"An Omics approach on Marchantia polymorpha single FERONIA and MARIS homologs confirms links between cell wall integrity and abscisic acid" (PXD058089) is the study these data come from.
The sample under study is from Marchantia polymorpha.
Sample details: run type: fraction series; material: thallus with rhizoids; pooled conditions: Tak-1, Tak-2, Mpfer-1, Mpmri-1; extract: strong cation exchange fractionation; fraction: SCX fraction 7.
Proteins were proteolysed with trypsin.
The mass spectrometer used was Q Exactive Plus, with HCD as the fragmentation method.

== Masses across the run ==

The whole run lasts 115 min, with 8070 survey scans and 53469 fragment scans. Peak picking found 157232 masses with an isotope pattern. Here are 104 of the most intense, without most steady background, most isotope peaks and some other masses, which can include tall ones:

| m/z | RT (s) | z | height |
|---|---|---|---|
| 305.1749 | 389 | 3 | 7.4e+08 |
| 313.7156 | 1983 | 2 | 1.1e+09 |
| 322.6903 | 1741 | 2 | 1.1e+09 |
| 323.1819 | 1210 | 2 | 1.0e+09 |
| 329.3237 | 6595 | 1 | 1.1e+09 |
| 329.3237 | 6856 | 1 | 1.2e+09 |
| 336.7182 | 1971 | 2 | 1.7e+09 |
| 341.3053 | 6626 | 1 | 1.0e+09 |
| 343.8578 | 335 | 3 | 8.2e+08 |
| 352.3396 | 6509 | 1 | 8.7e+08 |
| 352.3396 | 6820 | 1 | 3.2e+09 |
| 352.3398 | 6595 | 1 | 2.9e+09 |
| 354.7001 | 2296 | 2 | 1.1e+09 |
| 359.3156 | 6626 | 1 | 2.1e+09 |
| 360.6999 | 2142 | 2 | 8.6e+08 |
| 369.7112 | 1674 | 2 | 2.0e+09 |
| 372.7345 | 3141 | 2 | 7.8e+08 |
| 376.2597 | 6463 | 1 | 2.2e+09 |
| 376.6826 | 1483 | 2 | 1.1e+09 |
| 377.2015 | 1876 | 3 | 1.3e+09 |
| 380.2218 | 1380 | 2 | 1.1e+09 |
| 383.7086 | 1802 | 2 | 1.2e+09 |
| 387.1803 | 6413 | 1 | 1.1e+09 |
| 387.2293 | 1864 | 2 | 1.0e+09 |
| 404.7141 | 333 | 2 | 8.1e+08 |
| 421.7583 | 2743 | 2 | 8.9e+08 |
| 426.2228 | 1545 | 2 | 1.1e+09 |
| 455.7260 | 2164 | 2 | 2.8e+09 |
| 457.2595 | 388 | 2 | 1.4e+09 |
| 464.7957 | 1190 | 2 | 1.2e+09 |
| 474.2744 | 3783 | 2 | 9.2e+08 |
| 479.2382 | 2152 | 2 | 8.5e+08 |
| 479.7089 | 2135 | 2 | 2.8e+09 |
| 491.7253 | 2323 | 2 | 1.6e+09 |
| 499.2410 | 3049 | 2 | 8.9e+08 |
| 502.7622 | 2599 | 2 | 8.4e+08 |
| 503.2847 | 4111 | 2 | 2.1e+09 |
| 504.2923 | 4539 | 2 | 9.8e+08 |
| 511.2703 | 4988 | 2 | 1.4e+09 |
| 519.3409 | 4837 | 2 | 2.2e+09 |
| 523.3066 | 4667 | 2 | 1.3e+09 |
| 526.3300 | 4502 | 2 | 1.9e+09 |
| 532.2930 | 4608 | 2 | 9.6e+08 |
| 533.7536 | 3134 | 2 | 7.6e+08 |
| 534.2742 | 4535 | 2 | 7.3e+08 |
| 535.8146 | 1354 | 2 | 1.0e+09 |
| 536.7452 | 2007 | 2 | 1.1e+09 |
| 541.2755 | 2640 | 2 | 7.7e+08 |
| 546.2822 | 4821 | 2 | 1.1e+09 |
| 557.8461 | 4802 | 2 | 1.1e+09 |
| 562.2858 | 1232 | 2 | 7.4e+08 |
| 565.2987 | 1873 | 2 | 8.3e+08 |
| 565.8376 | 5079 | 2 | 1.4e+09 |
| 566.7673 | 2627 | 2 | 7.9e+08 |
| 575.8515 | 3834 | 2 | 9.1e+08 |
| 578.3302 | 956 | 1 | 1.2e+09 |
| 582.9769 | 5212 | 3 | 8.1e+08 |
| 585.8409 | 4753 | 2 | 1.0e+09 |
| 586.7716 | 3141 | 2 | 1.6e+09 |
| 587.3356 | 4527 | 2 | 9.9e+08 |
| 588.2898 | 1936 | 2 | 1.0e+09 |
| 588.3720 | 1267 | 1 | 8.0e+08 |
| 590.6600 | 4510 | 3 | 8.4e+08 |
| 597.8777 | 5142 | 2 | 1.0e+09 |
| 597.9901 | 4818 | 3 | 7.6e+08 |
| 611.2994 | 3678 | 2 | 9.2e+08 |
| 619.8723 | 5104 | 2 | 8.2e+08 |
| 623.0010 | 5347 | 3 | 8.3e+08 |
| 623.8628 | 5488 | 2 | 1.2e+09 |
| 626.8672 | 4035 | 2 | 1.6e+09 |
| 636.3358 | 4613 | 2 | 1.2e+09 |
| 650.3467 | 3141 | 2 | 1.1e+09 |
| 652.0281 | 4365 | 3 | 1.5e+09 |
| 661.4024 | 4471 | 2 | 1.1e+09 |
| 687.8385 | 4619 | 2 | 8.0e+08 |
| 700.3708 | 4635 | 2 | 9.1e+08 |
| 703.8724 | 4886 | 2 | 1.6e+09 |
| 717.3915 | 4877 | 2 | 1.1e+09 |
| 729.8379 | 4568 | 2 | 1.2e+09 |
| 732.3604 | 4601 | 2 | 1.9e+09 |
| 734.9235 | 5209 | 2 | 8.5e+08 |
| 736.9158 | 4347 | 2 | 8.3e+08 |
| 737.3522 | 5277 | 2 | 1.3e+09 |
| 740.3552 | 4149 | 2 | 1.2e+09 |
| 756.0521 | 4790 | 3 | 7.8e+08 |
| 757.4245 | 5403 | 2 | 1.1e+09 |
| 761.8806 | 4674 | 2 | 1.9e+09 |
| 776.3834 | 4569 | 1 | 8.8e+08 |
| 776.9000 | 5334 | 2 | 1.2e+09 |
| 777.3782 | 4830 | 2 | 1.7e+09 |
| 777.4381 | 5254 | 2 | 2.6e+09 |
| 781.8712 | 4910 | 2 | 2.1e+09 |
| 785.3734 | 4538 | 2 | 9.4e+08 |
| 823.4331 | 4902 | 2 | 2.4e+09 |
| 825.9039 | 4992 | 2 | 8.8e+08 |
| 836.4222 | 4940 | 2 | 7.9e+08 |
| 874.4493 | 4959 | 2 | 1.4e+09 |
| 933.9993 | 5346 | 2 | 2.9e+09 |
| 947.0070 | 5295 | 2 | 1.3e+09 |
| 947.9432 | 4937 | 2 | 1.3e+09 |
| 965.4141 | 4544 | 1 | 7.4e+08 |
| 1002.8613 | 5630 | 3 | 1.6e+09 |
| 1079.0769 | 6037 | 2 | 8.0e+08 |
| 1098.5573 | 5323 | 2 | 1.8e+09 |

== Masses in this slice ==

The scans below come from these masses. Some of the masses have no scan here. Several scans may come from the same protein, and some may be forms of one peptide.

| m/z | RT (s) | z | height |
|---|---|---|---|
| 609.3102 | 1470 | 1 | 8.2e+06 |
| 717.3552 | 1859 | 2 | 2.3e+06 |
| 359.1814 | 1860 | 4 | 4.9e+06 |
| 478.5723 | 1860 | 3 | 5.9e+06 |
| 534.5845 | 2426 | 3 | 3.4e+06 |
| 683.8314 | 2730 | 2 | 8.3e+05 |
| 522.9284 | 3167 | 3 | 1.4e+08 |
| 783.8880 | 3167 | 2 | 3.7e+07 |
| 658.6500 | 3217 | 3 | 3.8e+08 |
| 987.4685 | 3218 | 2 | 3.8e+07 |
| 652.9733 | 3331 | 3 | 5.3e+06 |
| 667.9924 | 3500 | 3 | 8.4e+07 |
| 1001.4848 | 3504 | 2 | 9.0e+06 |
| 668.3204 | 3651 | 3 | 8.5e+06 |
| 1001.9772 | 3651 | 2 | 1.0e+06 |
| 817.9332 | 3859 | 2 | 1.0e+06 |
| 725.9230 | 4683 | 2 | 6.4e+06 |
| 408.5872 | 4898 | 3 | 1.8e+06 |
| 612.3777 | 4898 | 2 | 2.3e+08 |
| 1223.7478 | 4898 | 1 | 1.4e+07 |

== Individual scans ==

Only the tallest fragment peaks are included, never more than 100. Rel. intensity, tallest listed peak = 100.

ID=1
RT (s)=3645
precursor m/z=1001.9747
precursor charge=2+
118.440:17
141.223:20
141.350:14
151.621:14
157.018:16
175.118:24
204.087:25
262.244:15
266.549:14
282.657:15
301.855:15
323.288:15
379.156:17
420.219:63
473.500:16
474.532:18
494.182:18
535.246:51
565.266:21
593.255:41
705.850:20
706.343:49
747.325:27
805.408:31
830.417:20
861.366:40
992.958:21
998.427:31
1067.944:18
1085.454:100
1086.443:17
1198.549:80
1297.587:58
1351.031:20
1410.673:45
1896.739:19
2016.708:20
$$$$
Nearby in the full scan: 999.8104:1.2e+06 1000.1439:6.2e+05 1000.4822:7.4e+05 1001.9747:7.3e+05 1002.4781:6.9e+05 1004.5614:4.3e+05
Assignments: 175.118 y_1 +R; 420.219 y_4 +GTS; 535.246 y_5 +N(deam); 747.325 y_7 +PD; 861.366 y_8 +N; 998.427 y_9 +H; 1085.454 y_10 +S; 1198.549 y_11 +I; 705.850 y_13++ +IV; 494.182 b_5; 593.255 b_6 +V; 706.343 b_7 +I; 805.408 b_8 +V; 992.958 parent-H2O++
Peptide: ASGDYVIVISHNPDN(deam)GTSR
ID confidence: near certain
Protein: a variant or close relative of Ribosomal protein L2 C-terminal domain-containing protein (AXG93_3114s1150, A0A176WA27)

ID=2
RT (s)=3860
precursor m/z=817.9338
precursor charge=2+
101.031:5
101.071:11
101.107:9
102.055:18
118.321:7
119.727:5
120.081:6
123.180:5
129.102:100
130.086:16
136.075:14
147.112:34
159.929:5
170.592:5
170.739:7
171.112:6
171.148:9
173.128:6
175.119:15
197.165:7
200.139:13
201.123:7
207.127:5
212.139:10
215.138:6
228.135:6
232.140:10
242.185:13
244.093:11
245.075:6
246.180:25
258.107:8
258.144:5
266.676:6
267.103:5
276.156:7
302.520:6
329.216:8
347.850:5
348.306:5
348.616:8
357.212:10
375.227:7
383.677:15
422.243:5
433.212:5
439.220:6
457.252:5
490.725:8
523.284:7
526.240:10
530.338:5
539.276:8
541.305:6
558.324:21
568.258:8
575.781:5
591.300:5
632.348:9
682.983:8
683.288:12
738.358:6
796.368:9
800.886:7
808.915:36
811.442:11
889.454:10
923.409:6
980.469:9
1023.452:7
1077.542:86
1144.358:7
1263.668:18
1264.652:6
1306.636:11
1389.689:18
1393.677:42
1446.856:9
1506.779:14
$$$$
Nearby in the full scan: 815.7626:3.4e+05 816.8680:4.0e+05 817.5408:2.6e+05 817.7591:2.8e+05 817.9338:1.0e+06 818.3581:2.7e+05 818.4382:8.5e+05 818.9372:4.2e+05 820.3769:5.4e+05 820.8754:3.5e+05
Assignments: 147.112 y_1 +K; 246.180 y_2 +V; 375.227 y_3 +E; 591.300 y_5 +TD; 738.358 y_6 +F; 1077.542 y_9 +PEL; 539.276 y_9++; 1306.636 y_11 +TQ; 1393.677 y_12 +S; 1506.779 y_13 +L; 242.185 b_2 +KL; 329.216 b_3 +S; 558.324 b_5 +TQ; 1389.689 b_12; 129.102 y_1-H2O; 130.086 y_1-NH3; 357.212 y_3-H2O; 541.305 b_5-NH3; 101.107 a_1; 808.915 parent-H2O++; 173.128 internal LS-CO; 201.123 internal LS; 245.075 internal DE; 101.071 Q immonium; 102.055 E immonium; 120.081 F immonium
Peptide: KLSTQPELFTDEVK
ID confidence: near certain
Protein: Carbohydrate kinase PfkB domain-containing protein (AXG93_392s1070, A0A176WQ64)

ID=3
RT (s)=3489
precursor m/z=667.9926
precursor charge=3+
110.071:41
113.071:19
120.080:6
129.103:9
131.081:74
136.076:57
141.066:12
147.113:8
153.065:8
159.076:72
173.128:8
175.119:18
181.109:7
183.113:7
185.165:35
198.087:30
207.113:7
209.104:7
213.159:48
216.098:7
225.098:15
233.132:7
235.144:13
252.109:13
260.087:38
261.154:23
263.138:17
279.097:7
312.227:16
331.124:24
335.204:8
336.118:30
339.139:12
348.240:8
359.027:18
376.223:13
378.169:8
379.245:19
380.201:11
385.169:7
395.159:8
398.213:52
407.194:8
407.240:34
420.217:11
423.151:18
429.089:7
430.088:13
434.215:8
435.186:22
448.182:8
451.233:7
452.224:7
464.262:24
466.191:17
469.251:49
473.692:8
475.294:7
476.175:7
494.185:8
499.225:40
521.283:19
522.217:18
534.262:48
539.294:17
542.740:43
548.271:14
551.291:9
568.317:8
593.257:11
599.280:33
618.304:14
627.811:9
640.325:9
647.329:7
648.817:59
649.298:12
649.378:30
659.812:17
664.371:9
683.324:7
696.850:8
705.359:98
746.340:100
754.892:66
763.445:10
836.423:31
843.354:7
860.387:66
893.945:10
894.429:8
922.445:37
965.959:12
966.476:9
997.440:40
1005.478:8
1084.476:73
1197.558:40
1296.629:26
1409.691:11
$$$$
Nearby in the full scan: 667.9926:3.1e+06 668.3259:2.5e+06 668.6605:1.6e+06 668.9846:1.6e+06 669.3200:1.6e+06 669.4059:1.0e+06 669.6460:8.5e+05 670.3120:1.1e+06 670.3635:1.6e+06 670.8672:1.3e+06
Against scan 1, the neutral mass is about 0.98 Da lighter. Shared peaks include scan 1's b_5, b_6, y_1 and y_4. Shifted by that mass: scan 1's y_5 to 534.262, y_7 to 746.340, y_8 to 860.387, y_9 to 997.440, y_10 to 1084.476.
Assignments: 175.119 y_1 +R; 420.217 y_4 +GTS; 534.262 y_5 +N; 649.298 y_6 +D; 746.340 y_7 +P; 860.387 y_8 +N; 997.440 y_9 +H; 499.225 y_9++; 1084.476 y_10 +S; 542.740 y_10++; 1197.558 y_11 +I; 599.280 y_11++; 1296.629 y_12 +V; 648.817 y_12++; 1409.691 y_13 +I; 705.359 y_13++; 754.892 y_14++ +V; 836.423 y_15++ +Y; 893.945 y_16++ +D; 922.445 y_17++ +G; 965.959 y_18++ +S; 159.076 b_2 +AS; 216.098 b_3 +G; 331.124 b_4 +D; 494.185 b_5 +Y; 593.257 b_6 +V; 843.354 y_8-NH3; 696.850 y_13-NH3++; 141.066 b_2-H2O; 198.087 b_3-H2O; 476.175 b_5-H2O; 131.081 a_2; 466.191 a_5; 185.165 internal VI-CO; 213.159 internal VI; 225.098 internal SH; 235.144 internal YV-CO; 252.109 internal HN; 260.087 internal SGD; 263.138 internal YV; 279.097 internal DY; 312.227 internal VIV; 336.118 internal GDY; 339.139 internal SHN; 376.223 internal YVI; 423.151 internal SGDY; 435.186 internal GDYV; 452.224 internal ISHN; 475.294 internal YVIV; 110.071 H immonium; 136.076 Y immonium
Peptide: ASGDYVIVISHNPDNGTSR
ID confidence: near certain
Protein: a variant or close relative of Ribosomal protein L2 C-terminal domain-containing protein (AXG93_3114s1150, A0A176WA27)

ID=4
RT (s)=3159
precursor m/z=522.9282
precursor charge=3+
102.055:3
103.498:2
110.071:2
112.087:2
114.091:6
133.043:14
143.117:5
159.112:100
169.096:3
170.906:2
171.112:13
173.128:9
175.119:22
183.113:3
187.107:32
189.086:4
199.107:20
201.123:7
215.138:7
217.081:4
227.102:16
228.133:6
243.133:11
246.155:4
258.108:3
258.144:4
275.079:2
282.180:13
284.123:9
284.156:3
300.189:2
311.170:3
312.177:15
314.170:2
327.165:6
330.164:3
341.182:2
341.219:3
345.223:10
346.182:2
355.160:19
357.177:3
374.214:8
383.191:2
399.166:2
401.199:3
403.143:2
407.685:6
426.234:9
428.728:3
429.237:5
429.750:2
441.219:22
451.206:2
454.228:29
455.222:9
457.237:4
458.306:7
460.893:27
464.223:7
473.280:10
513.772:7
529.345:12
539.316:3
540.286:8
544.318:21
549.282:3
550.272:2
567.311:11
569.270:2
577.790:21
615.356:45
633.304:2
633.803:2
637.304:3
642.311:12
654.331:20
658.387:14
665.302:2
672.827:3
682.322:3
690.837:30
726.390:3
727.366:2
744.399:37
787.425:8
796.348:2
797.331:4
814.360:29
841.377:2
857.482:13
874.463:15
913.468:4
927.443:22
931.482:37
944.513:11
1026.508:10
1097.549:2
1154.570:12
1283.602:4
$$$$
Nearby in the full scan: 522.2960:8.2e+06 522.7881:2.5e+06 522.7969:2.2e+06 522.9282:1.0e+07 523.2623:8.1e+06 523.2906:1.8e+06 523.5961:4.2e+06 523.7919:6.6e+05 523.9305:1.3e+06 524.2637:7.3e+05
Assignments: 175.119 y_1 +R; 312.177 y_2 +H; 441.219 y_3 +E; 540.286 y_4 +V; 654.331 y_5 +N; 814.360 y_6 +C(cam); 407.685 y_6++; 927.443 y_7 +I; 464.223 y_7++; 1026.508 y_8 +V; 1097.549 y_9 +A; 549.282 y_9++; 1154.570 y_10 +G; 577.790 y_10++; 1283.602 y_11 +E; 642.311 y_11++; 690.837 y_12++ +P; 460.893 y_12+++; 187.107 b_2 +SV; 284.156 b_3 +P; 637.304 y_5-NH3; 796.348 y_6-H2O; 797.331 y_6-NH3; 399.166 y_6-NH3++; 455.222 y_7-H2O++; 569.270 y_10-NH3++; 633.304 y_11-H2O++; 633.803 y_11-NH3++; 682.322 y_12-NH3++; 169.096 b_2-H2O; 159.112 a_2; 143.117 internal AV-CO; 171.112 internal AV; 199.107 internal PE-CO; 227.102 internal PE; 228.133 internal GAV; 258.108 internal EGA; 275.079 internal C(cam)N; 284.123 internal PEG; 341.219 internal GAVI; 355.160 internal PEGA; 357.177 internal EGAV; 383.191 internal VPEG; 454.228 internal PEGAV; 567.311 internal PEGAVI; 102.055 E immonium; 110.071 H immonium; 112.087 R-NH3 immonium; 133.043 C(cam) immonium
Peptide: SVPEGAVIC(cam)NVEHR
ID confidence: near certain
Protein: Ribosomal protein L2 C-terminal domain-containing protein (AXG93_3114s1150, A0A176WA27)

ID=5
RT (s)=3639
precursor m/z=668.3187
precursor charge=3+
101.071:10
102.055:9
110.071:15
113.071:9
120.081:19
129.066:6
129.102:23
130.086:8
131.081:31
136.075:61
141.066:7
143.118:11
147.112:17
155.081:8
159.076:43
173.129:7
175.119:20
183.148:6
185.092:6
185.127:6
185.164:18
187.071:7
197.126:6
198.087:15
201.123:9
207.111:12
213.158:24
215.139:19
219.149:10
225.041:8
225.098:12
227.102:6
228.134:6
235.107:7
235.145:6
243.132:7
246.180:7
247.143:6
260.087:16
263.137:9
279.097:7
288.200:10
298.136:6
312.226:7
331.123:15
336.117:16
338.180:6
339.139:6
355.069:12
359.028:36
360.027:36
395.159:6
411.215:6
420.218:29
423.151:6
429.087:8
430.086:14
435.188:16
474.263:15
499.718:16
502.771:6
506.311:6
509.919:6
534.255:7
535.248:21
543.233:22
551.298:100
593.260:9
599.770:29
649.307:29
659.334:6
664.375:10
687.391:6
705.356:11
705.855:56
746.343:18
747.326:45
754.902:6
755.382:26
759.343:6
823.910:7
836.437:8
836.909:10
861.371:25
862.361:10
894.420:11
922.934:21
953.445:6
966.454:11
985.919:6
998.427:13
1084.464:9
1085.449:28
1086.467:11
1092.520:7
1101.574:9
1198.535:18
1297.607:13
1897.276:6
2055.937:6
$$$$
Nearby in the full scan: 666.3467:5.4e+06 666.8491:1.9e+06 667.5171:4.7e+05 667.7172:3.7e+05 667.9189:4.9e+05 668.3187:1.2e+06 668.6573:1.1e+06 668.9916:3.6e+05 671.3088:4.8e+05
Same neutral mass as scan 1, at another charge and at about the same time. Shared peaks include scan 1's y_4, y_5, y_7, y_8, y_9, y_10, y_11 and y_13++.
Assignments: 175.119 y_1 +R; 420.218 y_4 +GTS; 535.248 y_5 +N(deam); 747.326 y_7 +PD; 861.371 y_8 +N; 998.427 y_9 +H; 499.718 y_9++; 1085.449 y_10 +S; 543.233 y_10++; 1198.535 y_11 +I; 599.770 y_11++; 1297.607 y_12 +V; 649.307 y_12++; 705.855 y_13++ +I; 755.382 y_14++ +V; 836.909 y_15++ +Y; 894.420 y_16++ +D; 922.934 y_17++ +G; 966.454 y_18++ +S; 159.076 b_2 +AS; 331.123 b_4 +GD; 593.260 b_6 +YV; 141.066 b_2-H2O; 198.087 b_3-H2O; 131.081 a_2; 173.129 internal IS-CO; 185.164 internal VI-CO; 201.123 internal IS; 213.158 internal VI; 225.098 internal SH; 235.145 internal YV-CO; 260.087 internal SGD; 263.137 internal YV; 279.097 internal DY; 312.226 internal VIV; 336.117 internal GDY; 338.180 internal ISH; 339.139 internal SHN; 423.151 internal SGDY; 435.188 internal GDYV; 110.071 H immonium; 136.075 Y immonium
Peptide: ASGDYVIVISHNPDN(deam)GTSR
ID confidence: near certain
Protein: a variant or close relative of Ribosomal protein L2 C-terminal domain-containing protein (AXG93_3114s1150, A0A176WA27)

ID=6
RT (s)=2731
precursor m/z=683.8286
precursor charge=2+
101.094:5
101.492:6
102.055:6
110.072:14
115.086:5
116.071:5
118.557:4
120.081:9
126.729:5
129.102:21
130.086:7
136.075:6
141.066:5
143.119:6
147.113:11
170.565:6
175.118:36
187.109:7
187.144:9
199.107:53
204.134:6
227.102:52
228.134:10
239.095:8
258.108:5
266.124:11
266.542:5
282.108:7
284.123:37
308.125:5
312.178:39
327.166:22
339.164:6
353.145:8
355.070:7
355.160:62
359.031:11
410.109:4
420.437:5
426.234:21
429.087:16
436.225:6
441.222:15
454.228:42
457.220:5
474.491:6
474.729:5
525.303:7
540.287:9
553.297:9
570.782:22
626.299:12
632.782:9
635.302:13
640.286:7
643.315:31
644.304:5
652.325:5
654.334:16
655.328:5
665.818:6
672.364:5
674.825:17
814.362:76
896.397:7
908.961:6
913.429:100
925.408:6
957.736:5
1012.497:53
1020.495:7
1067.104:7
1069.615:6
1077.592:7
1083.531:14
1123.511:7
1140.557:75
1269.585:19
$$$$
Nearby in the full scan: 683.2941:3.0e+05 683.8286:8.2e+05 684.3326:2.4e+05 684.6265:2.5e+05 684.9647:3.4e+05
Assignments: 175.118 y_1 +R; 312.178 y_2 +H; 441.222 y_3 +E; 540.287 y_4 +V; 654.334 y_5 +N; 814.362 y_6 +C(cam); 913.429 y_7 +V; 457.220 y_7++; 1012.497 y_8 +V; 1083.531 y_9 +A; 1140.557 y_10 +G; 570.782 y_10++; 635.302 y_11++ +E; 227.102 b_2 +PE; 284.123 b_3 +G; 355.160 b_4 +A; 454.228 b_5 +V; 553.297 b_6 +V; 896.397 y_7-NH3; 626.299 y_11-H2O++; 199.107 a_2; 327.166 a_4; 426.234 a_5; 525.303 a_6; 674.825 parent-H2O++; 228.134 internal GAV; 258.108 internal EGA; 102.055 E immonium; 110.072 H immonium
Peptide: PEGAVVC(cam)NVEHR
ID confidence: near certain
Protein: a variant or close relative of Ribosomal protein L2 C-terminal domain-containing protein (AXG93_3114s1150, A0A176WA27)

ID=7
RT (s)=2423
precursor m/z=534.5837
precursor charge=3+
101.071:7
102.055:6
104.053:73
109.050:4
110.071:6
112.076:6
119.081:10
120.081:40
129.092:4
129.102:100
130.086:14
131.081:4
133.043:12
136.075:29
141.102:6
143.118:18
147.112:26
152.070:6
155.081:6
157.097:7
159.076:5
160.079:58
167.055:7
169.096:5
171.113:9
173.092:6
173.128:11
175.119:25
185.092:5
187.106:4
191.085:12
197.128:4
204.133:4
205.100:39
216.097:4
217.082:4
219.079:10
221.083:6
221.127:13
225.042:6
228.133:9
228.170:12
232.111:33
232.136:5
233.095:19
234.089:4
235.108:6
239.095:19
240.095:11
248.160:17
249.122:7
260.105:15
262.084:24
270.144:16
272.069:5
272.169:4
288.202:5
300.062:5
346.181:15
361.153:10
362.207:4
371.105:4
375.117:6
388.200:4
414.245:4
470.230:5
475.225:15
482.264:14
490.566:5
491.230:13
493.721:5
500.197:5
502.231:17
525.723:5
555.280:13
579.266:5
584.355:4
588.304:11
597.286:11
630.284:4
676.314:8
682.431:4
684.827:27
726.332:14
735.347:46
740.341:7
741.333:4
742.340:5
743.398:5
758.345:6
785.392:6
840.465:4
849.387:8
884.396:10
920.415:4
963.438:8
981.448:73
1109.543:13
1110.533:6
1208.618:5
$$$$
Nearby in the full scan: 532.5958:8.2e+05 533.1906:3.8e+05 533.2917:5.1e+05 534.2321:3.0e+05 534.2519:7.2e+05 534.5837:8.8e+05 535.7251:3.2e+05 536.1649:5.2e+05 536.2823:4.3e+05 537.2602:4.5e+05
Assignments: 147.112 y_1 +K; 248.160 y_2 +T; 482.264 y_4 +SF; 597.286 y_5 +D; 726.332 y_6 +E; 884.396 y_8 +SA; 981.448 y_9 +P; 491.230 y_9++; 1109.543 y_10 +K; 555.280 y_10++; 1208.618 y_11 +V; 684.827 y_12++ +C(cam); 735.347 y_13++ +T; 490.566 y_13+++; 233.095 b_2 +MT; 129.102 y_1-H2O; 130.086 y_1-NH3; 963.438 y_9-H2O; 676.314 y_12-NH3++; 375.117 b_3-H2O; 493.721 b_9-H2O++; 205.100 a_2; 361.153 internal TC(cam)V; 388.200 internal C(cam)VK; 500.197 internal PSAED; 102.055 E immonium; 104.053 M immonium; 120.081 F immonium; 133.043 C(cam) immonium
Peptide: MTC(cam)VKPSAEDSFTK selected as M+1
ID confidence: near certain
Protein: Carbohydrate kinase PfkB domain-containing protein (AXG93_392s1070, A0A176WQ64)

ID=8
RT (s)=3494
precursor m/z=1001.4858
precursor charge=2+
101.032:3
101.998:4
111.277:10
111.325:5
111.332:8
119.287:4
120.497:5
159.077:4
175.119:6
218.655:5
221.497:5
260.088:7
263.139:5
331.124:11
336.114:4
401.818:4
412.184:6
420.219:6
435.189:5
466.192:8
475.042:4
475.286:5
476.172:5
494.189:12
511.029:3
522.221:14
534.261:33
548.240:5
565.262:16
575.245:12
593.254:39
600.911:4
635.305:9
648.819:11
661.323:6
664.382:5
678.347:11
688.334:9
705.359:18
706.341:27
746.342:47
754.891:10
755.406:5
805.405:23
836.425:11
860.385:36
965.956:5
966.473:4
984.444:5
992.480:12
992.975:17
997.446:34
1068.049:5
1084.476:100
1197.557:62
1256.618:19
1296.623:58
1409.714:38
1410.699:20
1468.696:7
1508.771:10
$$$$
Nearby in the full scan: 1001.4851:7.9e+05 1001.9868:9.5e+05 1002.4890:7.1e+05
Same neutral mass as scan 3, at another charge and at about the same time. Recurring here: scan 3's y_11, y_12, y_12++, y_13, y_13++, y_14++, y_15++ and y_18++.
Assignments: 175.119 y_1 +R; 420.219 y_4 +GTS; 534.261 y_5 +N; 746.342 y_7 +PD; 860.385 y_8 +N; 997.446 y_9 +H; 1084.476 y_10 +S; 1197.557 y_11 +I; 1296.623 y_12 +V; 648.819 y_12++; 1409.714 y_13 +I; 705.359 y_13++; 1508.771 y_14 +V; 754.891 y_14++; 836.425 y_15++ +Y; 965.956 y_18++ +SGD; 159.077 b_2 +AS; 331.124 b_4 +GD; 494.189 b_5 +Y; 593.254 b_6 +V; 706.341 b_7 +I; 805.405 b_8 +V; 1256.618 b_12; 1468.696 b_14 +PD; 476.172 b_5-H2O; 575.245 b_6-H2O; 688.334 b_7-H2O; 466.192 a_5; 565.262 a_6; 678.347 a_7; 992.480 parent-H2O++; 992.975 parent-NH3++; 260.088 internal SGD; 263.139 internal YV; 435.189 internal GDYV
Peptide: ASGDYVIVISHNPDNGTSR
ID confidence: near certain
Protein: a variant or close relative of Ribosomal protein L2 C-terminal domain-containing protein (AXG93_3114s1150, A0A176WA27)

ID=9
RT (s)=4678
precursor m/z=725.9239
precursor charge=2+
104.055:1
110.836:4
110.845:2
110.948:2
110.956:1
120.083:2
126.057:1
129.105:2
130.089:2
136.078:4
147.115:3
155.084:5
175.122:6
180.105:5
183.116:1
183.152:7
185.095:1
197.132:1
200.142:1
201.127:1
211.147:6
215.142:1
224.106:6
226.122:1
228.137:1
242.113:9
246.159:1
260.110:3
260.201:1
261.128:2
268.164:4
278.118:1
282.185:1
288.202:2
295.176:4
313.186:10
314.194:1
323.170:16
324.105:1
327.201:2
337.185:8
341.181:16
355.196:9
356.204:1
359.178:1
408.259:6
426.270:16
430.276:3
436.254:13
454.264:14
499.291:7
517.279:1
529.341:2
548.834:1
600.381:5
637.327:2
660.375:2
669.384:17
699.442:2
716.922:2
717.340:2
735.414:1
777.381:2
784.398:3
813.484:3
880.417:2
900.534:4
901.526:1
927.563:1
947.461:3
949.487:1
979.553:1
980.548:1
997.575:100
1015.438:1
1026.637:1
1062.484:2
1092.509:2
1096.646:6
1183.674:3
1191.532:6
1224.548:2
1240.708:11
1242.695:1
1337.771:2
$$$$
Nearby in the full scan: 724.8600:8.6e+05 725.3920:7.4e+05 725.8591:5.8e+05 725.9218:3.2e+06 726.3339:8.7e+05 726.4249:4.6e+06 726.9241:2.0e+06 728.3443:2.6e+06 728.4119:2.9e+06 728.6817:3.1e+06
Assignments: 175.122 y_1 +R; 246.159 y_2 +A; 430.276 y_4 +AL; 529.341 y_5 +V; 600.381 y_6 +A; 699.442 y_7 +V; 813.484 y_8 +N; 900.534 y_9 +S; 997.575 y_10 +P; 499.291 y_10++; 1096.646 y_11 +V; 548.834 y_11++; 1183.674 y_12 +S; 1240.708 y_13 +G; 1337.771 y_14 +P; 669.384 y_14++; 211.147 b_2 +LP; 268.164 b_3 +G; 355.196 b_4 +S; 454.264 b_5 +V; 979.553 y_10-H2O; 980.548 y_10-NH3; 660.375 y_14-H2O++; 337.185 b_4-H2O; 436.254 b_5-H2O; 183.152 a_2; 327.201 a_4; 426.270 a_5; 716.922 parent-H2O++; 242.113 internal PGS; 341.181 internal PGSV
Peptide: LPGSVPSNVAVALAR
ID confidence: near certain
Protein: Carbohydrate kinase PfkB domain-containing protein (AXG93_392s1070, A0A176WQ64)

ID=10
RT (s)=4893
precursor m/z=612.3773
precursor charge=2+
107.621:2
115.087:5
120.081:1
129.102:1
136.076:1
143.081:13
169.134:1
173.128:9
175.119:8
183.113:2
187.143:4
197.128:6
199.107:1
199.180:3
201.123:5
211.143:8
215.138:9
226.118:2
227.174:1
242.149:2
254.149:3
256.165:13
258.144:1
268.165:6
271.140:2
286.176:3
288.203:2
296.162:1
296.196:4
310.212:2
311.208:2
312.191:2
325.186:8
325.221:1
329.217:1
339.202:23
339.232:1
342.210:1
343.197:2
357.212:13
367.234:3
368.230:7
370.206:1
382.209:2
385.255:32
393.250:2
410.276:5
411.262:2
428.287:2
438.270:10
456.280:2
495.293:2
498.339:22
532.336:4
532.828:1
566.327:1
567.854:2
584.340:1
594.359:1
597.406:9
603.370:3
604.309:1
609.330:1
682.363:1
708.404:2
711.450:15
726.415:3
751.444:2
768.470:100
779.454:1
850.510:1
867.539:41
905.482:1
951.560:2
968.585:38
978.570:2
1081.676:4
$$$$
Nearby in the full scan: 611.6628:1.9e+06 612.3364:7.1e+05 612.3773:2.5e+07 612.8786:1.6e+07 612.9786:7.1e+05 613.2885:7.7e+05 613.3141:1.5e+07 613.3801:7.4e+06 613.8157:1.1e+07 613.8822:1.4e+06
Assignments: 175.119 y_1 +R; 288.203 y_2 +L; 385.255 y_3 +P; 498.339 y_4 +L; 597.406 y_5 +V; 711.450 y_6 +N; 768.470 y_7 +G; 867.539 y_8 +V; 968.585 y_9 +T; 1081.676 y_10 +L; 143.081 b_2 +AA; 256.165 b_3 +L; 357.212 b_4 +T; 456.280 b_5 +V; 726.415 b_8 +GNV; 368.230 y_3-NH3; 751.444 y_7-NH3; 850.510 y_8-NH3; 951.560 y_9-NH3; 532.336 y_10-H2O++; 532.828 y_10-NH3++; 567.854 y_11-H2O++; 339.202 b_4-H2O; 438.270 b_5-H2O; 495.293 b_6-H2O; 609.330 b_7-H2O; 708.404 b_8-H2O; 115.087 a_2; 329.217 a_4; 428.287 a_5; 603.370 parent-H2O++; 173.128 internal TV-CO; 183.113 internal TV-H2O; 187.143 internal LT-CO; 197.128 internal LT-H2O; 201.123 internal TV; 211.143 internal LP; 215.138 internal LT; 258.144 internal TVG; 268.165 internal ALT-H2O; 271.140 internal VGN; 286.176 internal ALT; 310.212 internal VLP; 370.206 internal VGNV
Peptide: AALTVGNVLPLR
ID confidence: near certain
Protein: Ribosomal protein L2 C-terminal domain-containing protein (AXG93_3114s1150, A0A176WA27)

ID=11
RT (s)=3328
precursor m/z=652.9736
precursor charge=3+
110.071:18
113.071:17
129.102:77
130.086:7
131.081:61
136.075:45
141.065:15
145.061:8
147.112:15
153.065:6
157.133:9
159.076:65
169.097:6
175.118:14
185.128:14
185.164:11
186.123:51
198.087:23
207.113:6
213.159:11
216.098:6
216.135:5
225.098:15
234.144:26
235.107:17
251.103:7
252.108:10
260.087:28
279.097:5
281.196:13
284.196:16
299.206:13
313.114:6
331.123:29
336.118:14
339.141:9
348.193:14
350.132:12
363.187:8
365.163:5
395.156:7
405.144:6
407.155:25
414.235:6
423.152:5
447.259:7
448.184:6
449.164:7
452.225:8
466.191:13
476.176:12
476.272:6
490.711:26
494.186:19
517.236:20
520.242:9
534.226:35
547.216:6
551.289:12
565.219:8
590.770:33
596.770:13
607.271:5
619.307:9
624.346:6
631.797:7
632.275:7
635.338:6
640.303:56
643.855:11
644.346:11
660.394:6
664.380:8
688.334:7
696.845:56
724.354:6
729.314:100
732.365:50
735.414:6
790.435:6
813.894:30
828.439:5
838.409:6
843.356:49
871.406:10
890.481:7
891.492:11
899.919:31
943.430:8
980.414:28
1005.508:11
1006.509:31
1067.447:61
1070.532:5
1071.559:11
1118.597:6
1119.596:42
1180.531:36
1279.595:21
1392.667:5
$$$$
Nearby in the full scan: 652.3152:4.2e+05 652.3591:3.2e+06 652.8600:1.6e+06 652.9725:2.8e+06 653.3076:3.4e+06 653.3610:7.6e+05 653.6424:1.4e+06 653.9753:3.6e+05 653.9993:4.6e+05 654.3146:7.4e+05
Assignments: 175.118 y_1 +R; 517.236 y_5; 729.314 y_7 +PD; 365.163 y_7++; 843.356 y_8 +N; 980.414 y_9 +H; 490.711 y_9++; 1067.447 y_10 +S; 534.226 y_10++; 1180.531 y_11 +I; 590.770 y_11++; 1279.595 y_12 +V; 640.303 y_12++; 696.845 y_13++ +I; 732.365 y_14++ +A; 813.894 y_15++ +Y; 871.406 y_16++ +D; 899.919 y_17++ +G; 943.430 y_18++ +S; 159.076 b_2 +AS; 216.098 b_3 +G; 331.123 b_4 +D; 494.186 b_5 +Y; 565.219 b_6 +A; 688.334 y_13-NH3++; 141.065 b_2-H2O; 198.087 b_3-H2O; 313.114 b_4-H2O; 476.176 b_5-H2O; 547.216 b_6-H2O; 131.081 a_2; 466.191 a_5; 145.061 internal SG; 157.133 internal AI-CO; 185.128 internal AI; 185.164 internal IV-CO; 207.113 internal YA-CO; 213.159 internal IV; 225.098 internal SH; 235.107 internal YA; 251.103 internal DY-CO; 252.108 internal HN; 260.087 internal SGD; 279.097 internal DY; 284.196 internal AIV; 336.118 internal GDY; 339.141 internal SHN; 348.193 internal YAI; 350.132 internal DYA; 407.155 internal GDYA; 423.152 internal SGDY; 447.259 internal YAIV; 452.225 internal ISHN; 110.071 H immonium; 136.075 Y immonium
Peptide: ASGDYAIVISHNPDN(-nh3)GTSR
ID confidence: likely
Protein: Ribosomal protein L2 C-terminal domain-containing protein (AXG93_3114s1150, A0A176WA27), if the peptide is right

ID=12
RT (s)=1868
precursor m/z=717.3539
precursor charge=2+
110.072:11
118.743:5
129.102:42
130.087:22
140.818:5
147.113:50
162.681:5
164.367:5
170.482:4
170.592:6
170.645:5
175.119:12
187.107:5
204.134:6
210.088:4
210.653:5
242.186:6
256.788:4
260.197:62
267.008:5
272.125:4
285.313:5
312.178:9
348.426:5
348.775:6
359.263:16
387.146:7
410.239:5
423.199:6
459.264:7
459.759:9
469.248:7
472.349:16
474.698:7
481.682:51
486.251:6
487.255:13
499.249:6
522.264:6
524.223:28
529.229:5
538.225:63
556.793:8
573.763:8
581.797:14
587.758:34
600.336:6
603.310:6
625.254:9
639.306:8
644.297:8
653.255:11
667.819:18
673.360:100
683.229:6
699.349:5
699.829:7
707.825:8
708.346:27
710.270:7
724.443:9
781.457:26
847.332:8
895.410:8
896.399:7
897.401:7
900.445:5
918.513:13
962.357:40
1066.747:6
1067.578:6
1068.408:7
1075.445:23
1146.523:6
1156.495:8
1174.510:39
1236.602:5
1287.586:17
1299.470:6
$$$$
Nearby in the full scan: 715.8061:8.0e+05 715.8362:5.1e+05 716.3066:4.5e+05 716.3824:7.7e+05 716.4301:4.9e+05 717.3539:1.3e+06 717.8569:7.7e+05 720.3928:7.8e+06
Assignments: 147.113 y_1 +K; 260.197 y_2 +L; 359.263 y_3 +V; 472.349 y_4 +I; 724.443 y_6 +HD; 781.457 y_7 +G; 918.513 y_8 +H; 459.759 y_8++; 581.797 y_10++ +DE; 639.306 y_11++ +D; 667.819 y_12++ +G; 272.125 b_3 +VGD; 387.146 b_4 +D; 653.255 b_6 +EH; 710.270 b_7 +G; 847.332 b_8 +H; 962.357 b_9 +D; 481.682 b_9++; 1075.445 b_10 +I; 538.225 b_10++; 1174.510 b_11 +V; 587.758 b_11++; 1287.586 b_12 +L; 644.297 b_12++; 130.087 y_1-NH3; 242.186 y_2-H2O; 529.229 b_10-H2O++; 1156.495 b_11-H2O; 129.102 a_2; 625.254 a_6; 708.346 parent-H2O++; 423.199 internal GHDI; 110.072 H immonium
Peptide: VGDDEHGHDIVLK
ID confidence: near certain
Protein: Carbohydrate kinase PfkB domain-containing protein (AXG93_392s1070, A0A176WQ64)

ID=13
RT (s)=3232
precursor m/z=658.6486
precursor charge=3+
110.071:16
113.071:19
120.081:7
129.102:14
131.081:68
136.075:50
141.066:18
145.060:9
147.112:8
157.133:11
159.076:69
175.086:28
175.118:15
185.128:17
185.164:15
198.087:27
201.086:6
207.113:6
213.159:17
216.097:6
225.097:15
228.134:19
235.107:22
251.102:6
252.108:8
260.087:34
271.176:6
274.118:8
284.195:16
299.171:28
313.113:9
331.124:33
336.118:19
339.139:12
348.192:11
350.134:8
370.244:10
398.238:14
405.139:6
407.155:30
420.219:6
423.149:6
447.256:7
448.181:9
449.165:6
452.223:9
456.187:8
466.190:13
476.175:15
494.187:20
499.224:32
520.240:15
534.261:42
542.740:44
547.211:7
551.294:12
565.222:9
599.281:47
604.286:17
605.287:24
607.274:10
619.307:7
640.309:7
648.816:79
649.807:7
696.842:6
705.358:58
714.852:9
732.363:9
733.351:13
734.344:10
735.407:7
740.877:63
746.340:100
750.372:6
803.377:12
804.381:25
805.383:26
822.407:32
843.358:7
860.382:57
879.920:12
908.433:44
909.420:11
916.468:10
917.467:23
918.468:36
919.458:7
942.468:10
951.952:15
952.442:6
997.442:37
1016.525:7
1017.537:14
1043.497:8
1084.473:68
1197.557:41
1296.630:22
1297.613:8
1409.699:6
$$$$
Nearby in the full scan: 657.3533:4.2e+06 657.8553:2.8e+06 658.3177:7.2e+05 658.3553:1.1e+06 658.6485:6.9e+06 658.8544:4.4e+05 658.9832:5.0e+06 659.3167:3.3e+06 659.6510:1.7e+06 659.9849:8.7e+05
Assignments: 175.118 y_1 +R; 420.219 y_4 +GTS; 534.261 y_5 +N; 746.340 y_7 +PD; 860.382 y_8 +N; 997.442 y_9 +H; 499.224 y_9++; 1084.473 y_10 +S; 542.740 y_10++; 1197.557 y_11 +I; 599.281 y_11++; 1296.630 y_12 +V; 648.816 y_12++; 1409.699 y_13 +I; 705.358 y_13++; 740.877 y_14++ +A; 822.407 y_15++ +Y; 879.920 y_16++ +D; 908.433 y_17++ +G; 951.952 y_18++ +S; 159.076 b_2 +AS; 216.097 b_3 +G; 331.124 b_4 +D; 494.187 b_5 +Y; 565.222 b_6 +A; 843.358 y_8-NH3; 640.309 y_12-NH3++; 696.842 y_13-NH3++; 732.363 y_14-NH3++; 141.066 b_2-H2O; 198.087 b_3-H2O; 313.113 b_4-H2O; 476.175 b_5-H2O; 547.211 b_6-H2O; 131.081 a_2; 466.190 a_5; 145.060 internal SG; 157.133 internal AI-CO; 185.128 internal AI; 185.164 internal IV-CO; 207.113 internal YA-CO; 213.159 internal IV; 225.097 internal SH; 235.107 internal YA; 252.108 internal HN; 260.087 internal SGD; 284.195 internal AIV; 336.118 internal GDY; 339.139 internal SHN; 348.192 internal YAI; 350.134 internal DYA; 407.155 internal GDYA; 423.149 internal SGDY; 447.256 internal YAIV; 452.223 internal ISHN; 110.071 H immonium; 136.075 Y immonium
Peptide: ASGDYAIVISHNPDNGTSR
ID confidence: near certain
Protein: Ribosomal protein L2 C-terminal domain-containing protein (AXG93_3114s1150, A0A176WA27)

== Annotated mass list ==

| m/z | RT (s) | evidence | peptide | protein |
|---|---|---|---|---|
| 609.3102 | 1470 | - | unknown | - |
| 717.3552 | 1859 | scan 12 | VGDDEHGHDIVLK | Carbohydrate kinase PfkB domain-containing protein (A0A176WQ64) |
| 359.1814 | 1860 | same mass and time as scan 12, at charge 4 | VGDDEHGHDIVLK | Carbohydrate kinase PfkB domain-containing protein (A0A176WQ64) |
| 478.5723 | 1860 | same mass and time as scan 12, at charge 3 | VGDDEHGHDIVLK | Carbohydrate kinase PfkB domain-containing protein (A0A176WQ64) |
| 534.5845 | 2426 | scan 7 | MTC(cam)VKPSAEDSFTK selected as M+1 | Carbohydrate kinase PfkB domain-containing protein (A0A176WQ64) |
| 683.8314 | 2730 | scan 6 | PEGAVVC(cam)NVEHR | a variant or close relative of Ribosomal protein L2 C-terminal domain-containing protein (A0A176WA27) |
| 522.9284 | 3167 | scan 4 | SVPEGAVIC(cam)NVEHR | Ribosomal protein L2 C-terminal domain-containing protein (A0A176WA27) |
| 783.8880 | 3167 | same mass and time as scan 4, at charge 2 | SVPEGAVIC(cam)NVEHR | Ribosomal protein L2 C-terminal domain-containing protein (A0A176WA27) |
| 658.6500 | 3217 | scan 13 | ASGDYAIVISHNPDNGTSR | Ribosomal protein L2 C-terminal domain-containing protein (A0A176WA27) |
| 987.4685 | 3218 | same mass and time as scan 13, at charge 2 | ASGDYAIVISHNPDNGTSR | Ribosomal protein L2 C-terminal domain-containing protein (A0A176WA27) |
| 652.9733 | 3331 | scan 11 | ASGDYAIVISHNPDN(-nh3)GTSR (uncertain) | Ribosomal protein L2 C-terminal domain-containing protein (A0A176WA27), if the peptide is right |
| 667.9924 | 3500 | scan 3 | ASGDYVIVISHNPDNGTSR | a variant or close relative of Ribosomal protein L2 C-terminal domain-containing protein (A0A176WA27) |
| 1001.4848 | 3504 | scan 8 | ASGDYVIVISHNPDNGTSR | a variant or close relative of Ribosomal protein L2 C-terminal domain-containing protein (A0A176WA27) |
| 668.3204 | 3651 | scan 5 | ASGDYVIVISHNPDN(deam)GTSR | a variant or close relative of Ribosomal protein L2 C-terminal domain-containing protein (A0A176WA27) |
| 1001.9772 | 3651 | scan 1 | ASGDYVIVISHNPDN(deam)GTSR | a variant or close relative of Ribosomal protein L2 C-terminal domain-containing protein (A0A176WA27) |
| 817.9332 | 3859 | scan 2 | KLSTQPELFTDEVK | Carbohydrate kinase PfkB domain-containing protein (A0A176WQ64) |
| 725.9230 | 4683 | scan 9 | LPGSVPSNVAVALAR | Carbohydrate kinase PfkB domain-containing protein (A0A176WQ64) |
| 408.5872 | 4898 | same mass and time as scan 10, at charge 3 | AALTVGNVLPLR | Ribosomal protein L2 C-terminal domain-containing protein (A0A176WA27) |
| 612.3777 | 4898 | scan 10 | AALTVGNVLPLR | Ribosomal protein L2 C-terminal domain-containing protein (A0A176WA27) |
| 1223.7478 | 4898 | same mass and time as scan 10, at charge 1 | AALTVGNVLPLR | Ribosomal protein L2 C-terminal domain-containing protein (A0A176WA27) |

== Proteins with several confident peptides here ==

- Scans 1, 3, 4, 5, 6, 8, 10 and 13: 5 peptides of Ribosomal protein L2 C-terminal domain-containing protein (AXG93_3114s1150, A0A176WA27) or of its close relatives. Scan 11 may belong here too.
- Scans 2, 7, 9 and 12: 4 peptides of Carbohydrate kinase PfkB domain-containing protein (AXG93_392s1070, A0A176WQ64). These scans cover residues 159-173, 184-196, 231-244 and 427-440 of its 485 residues.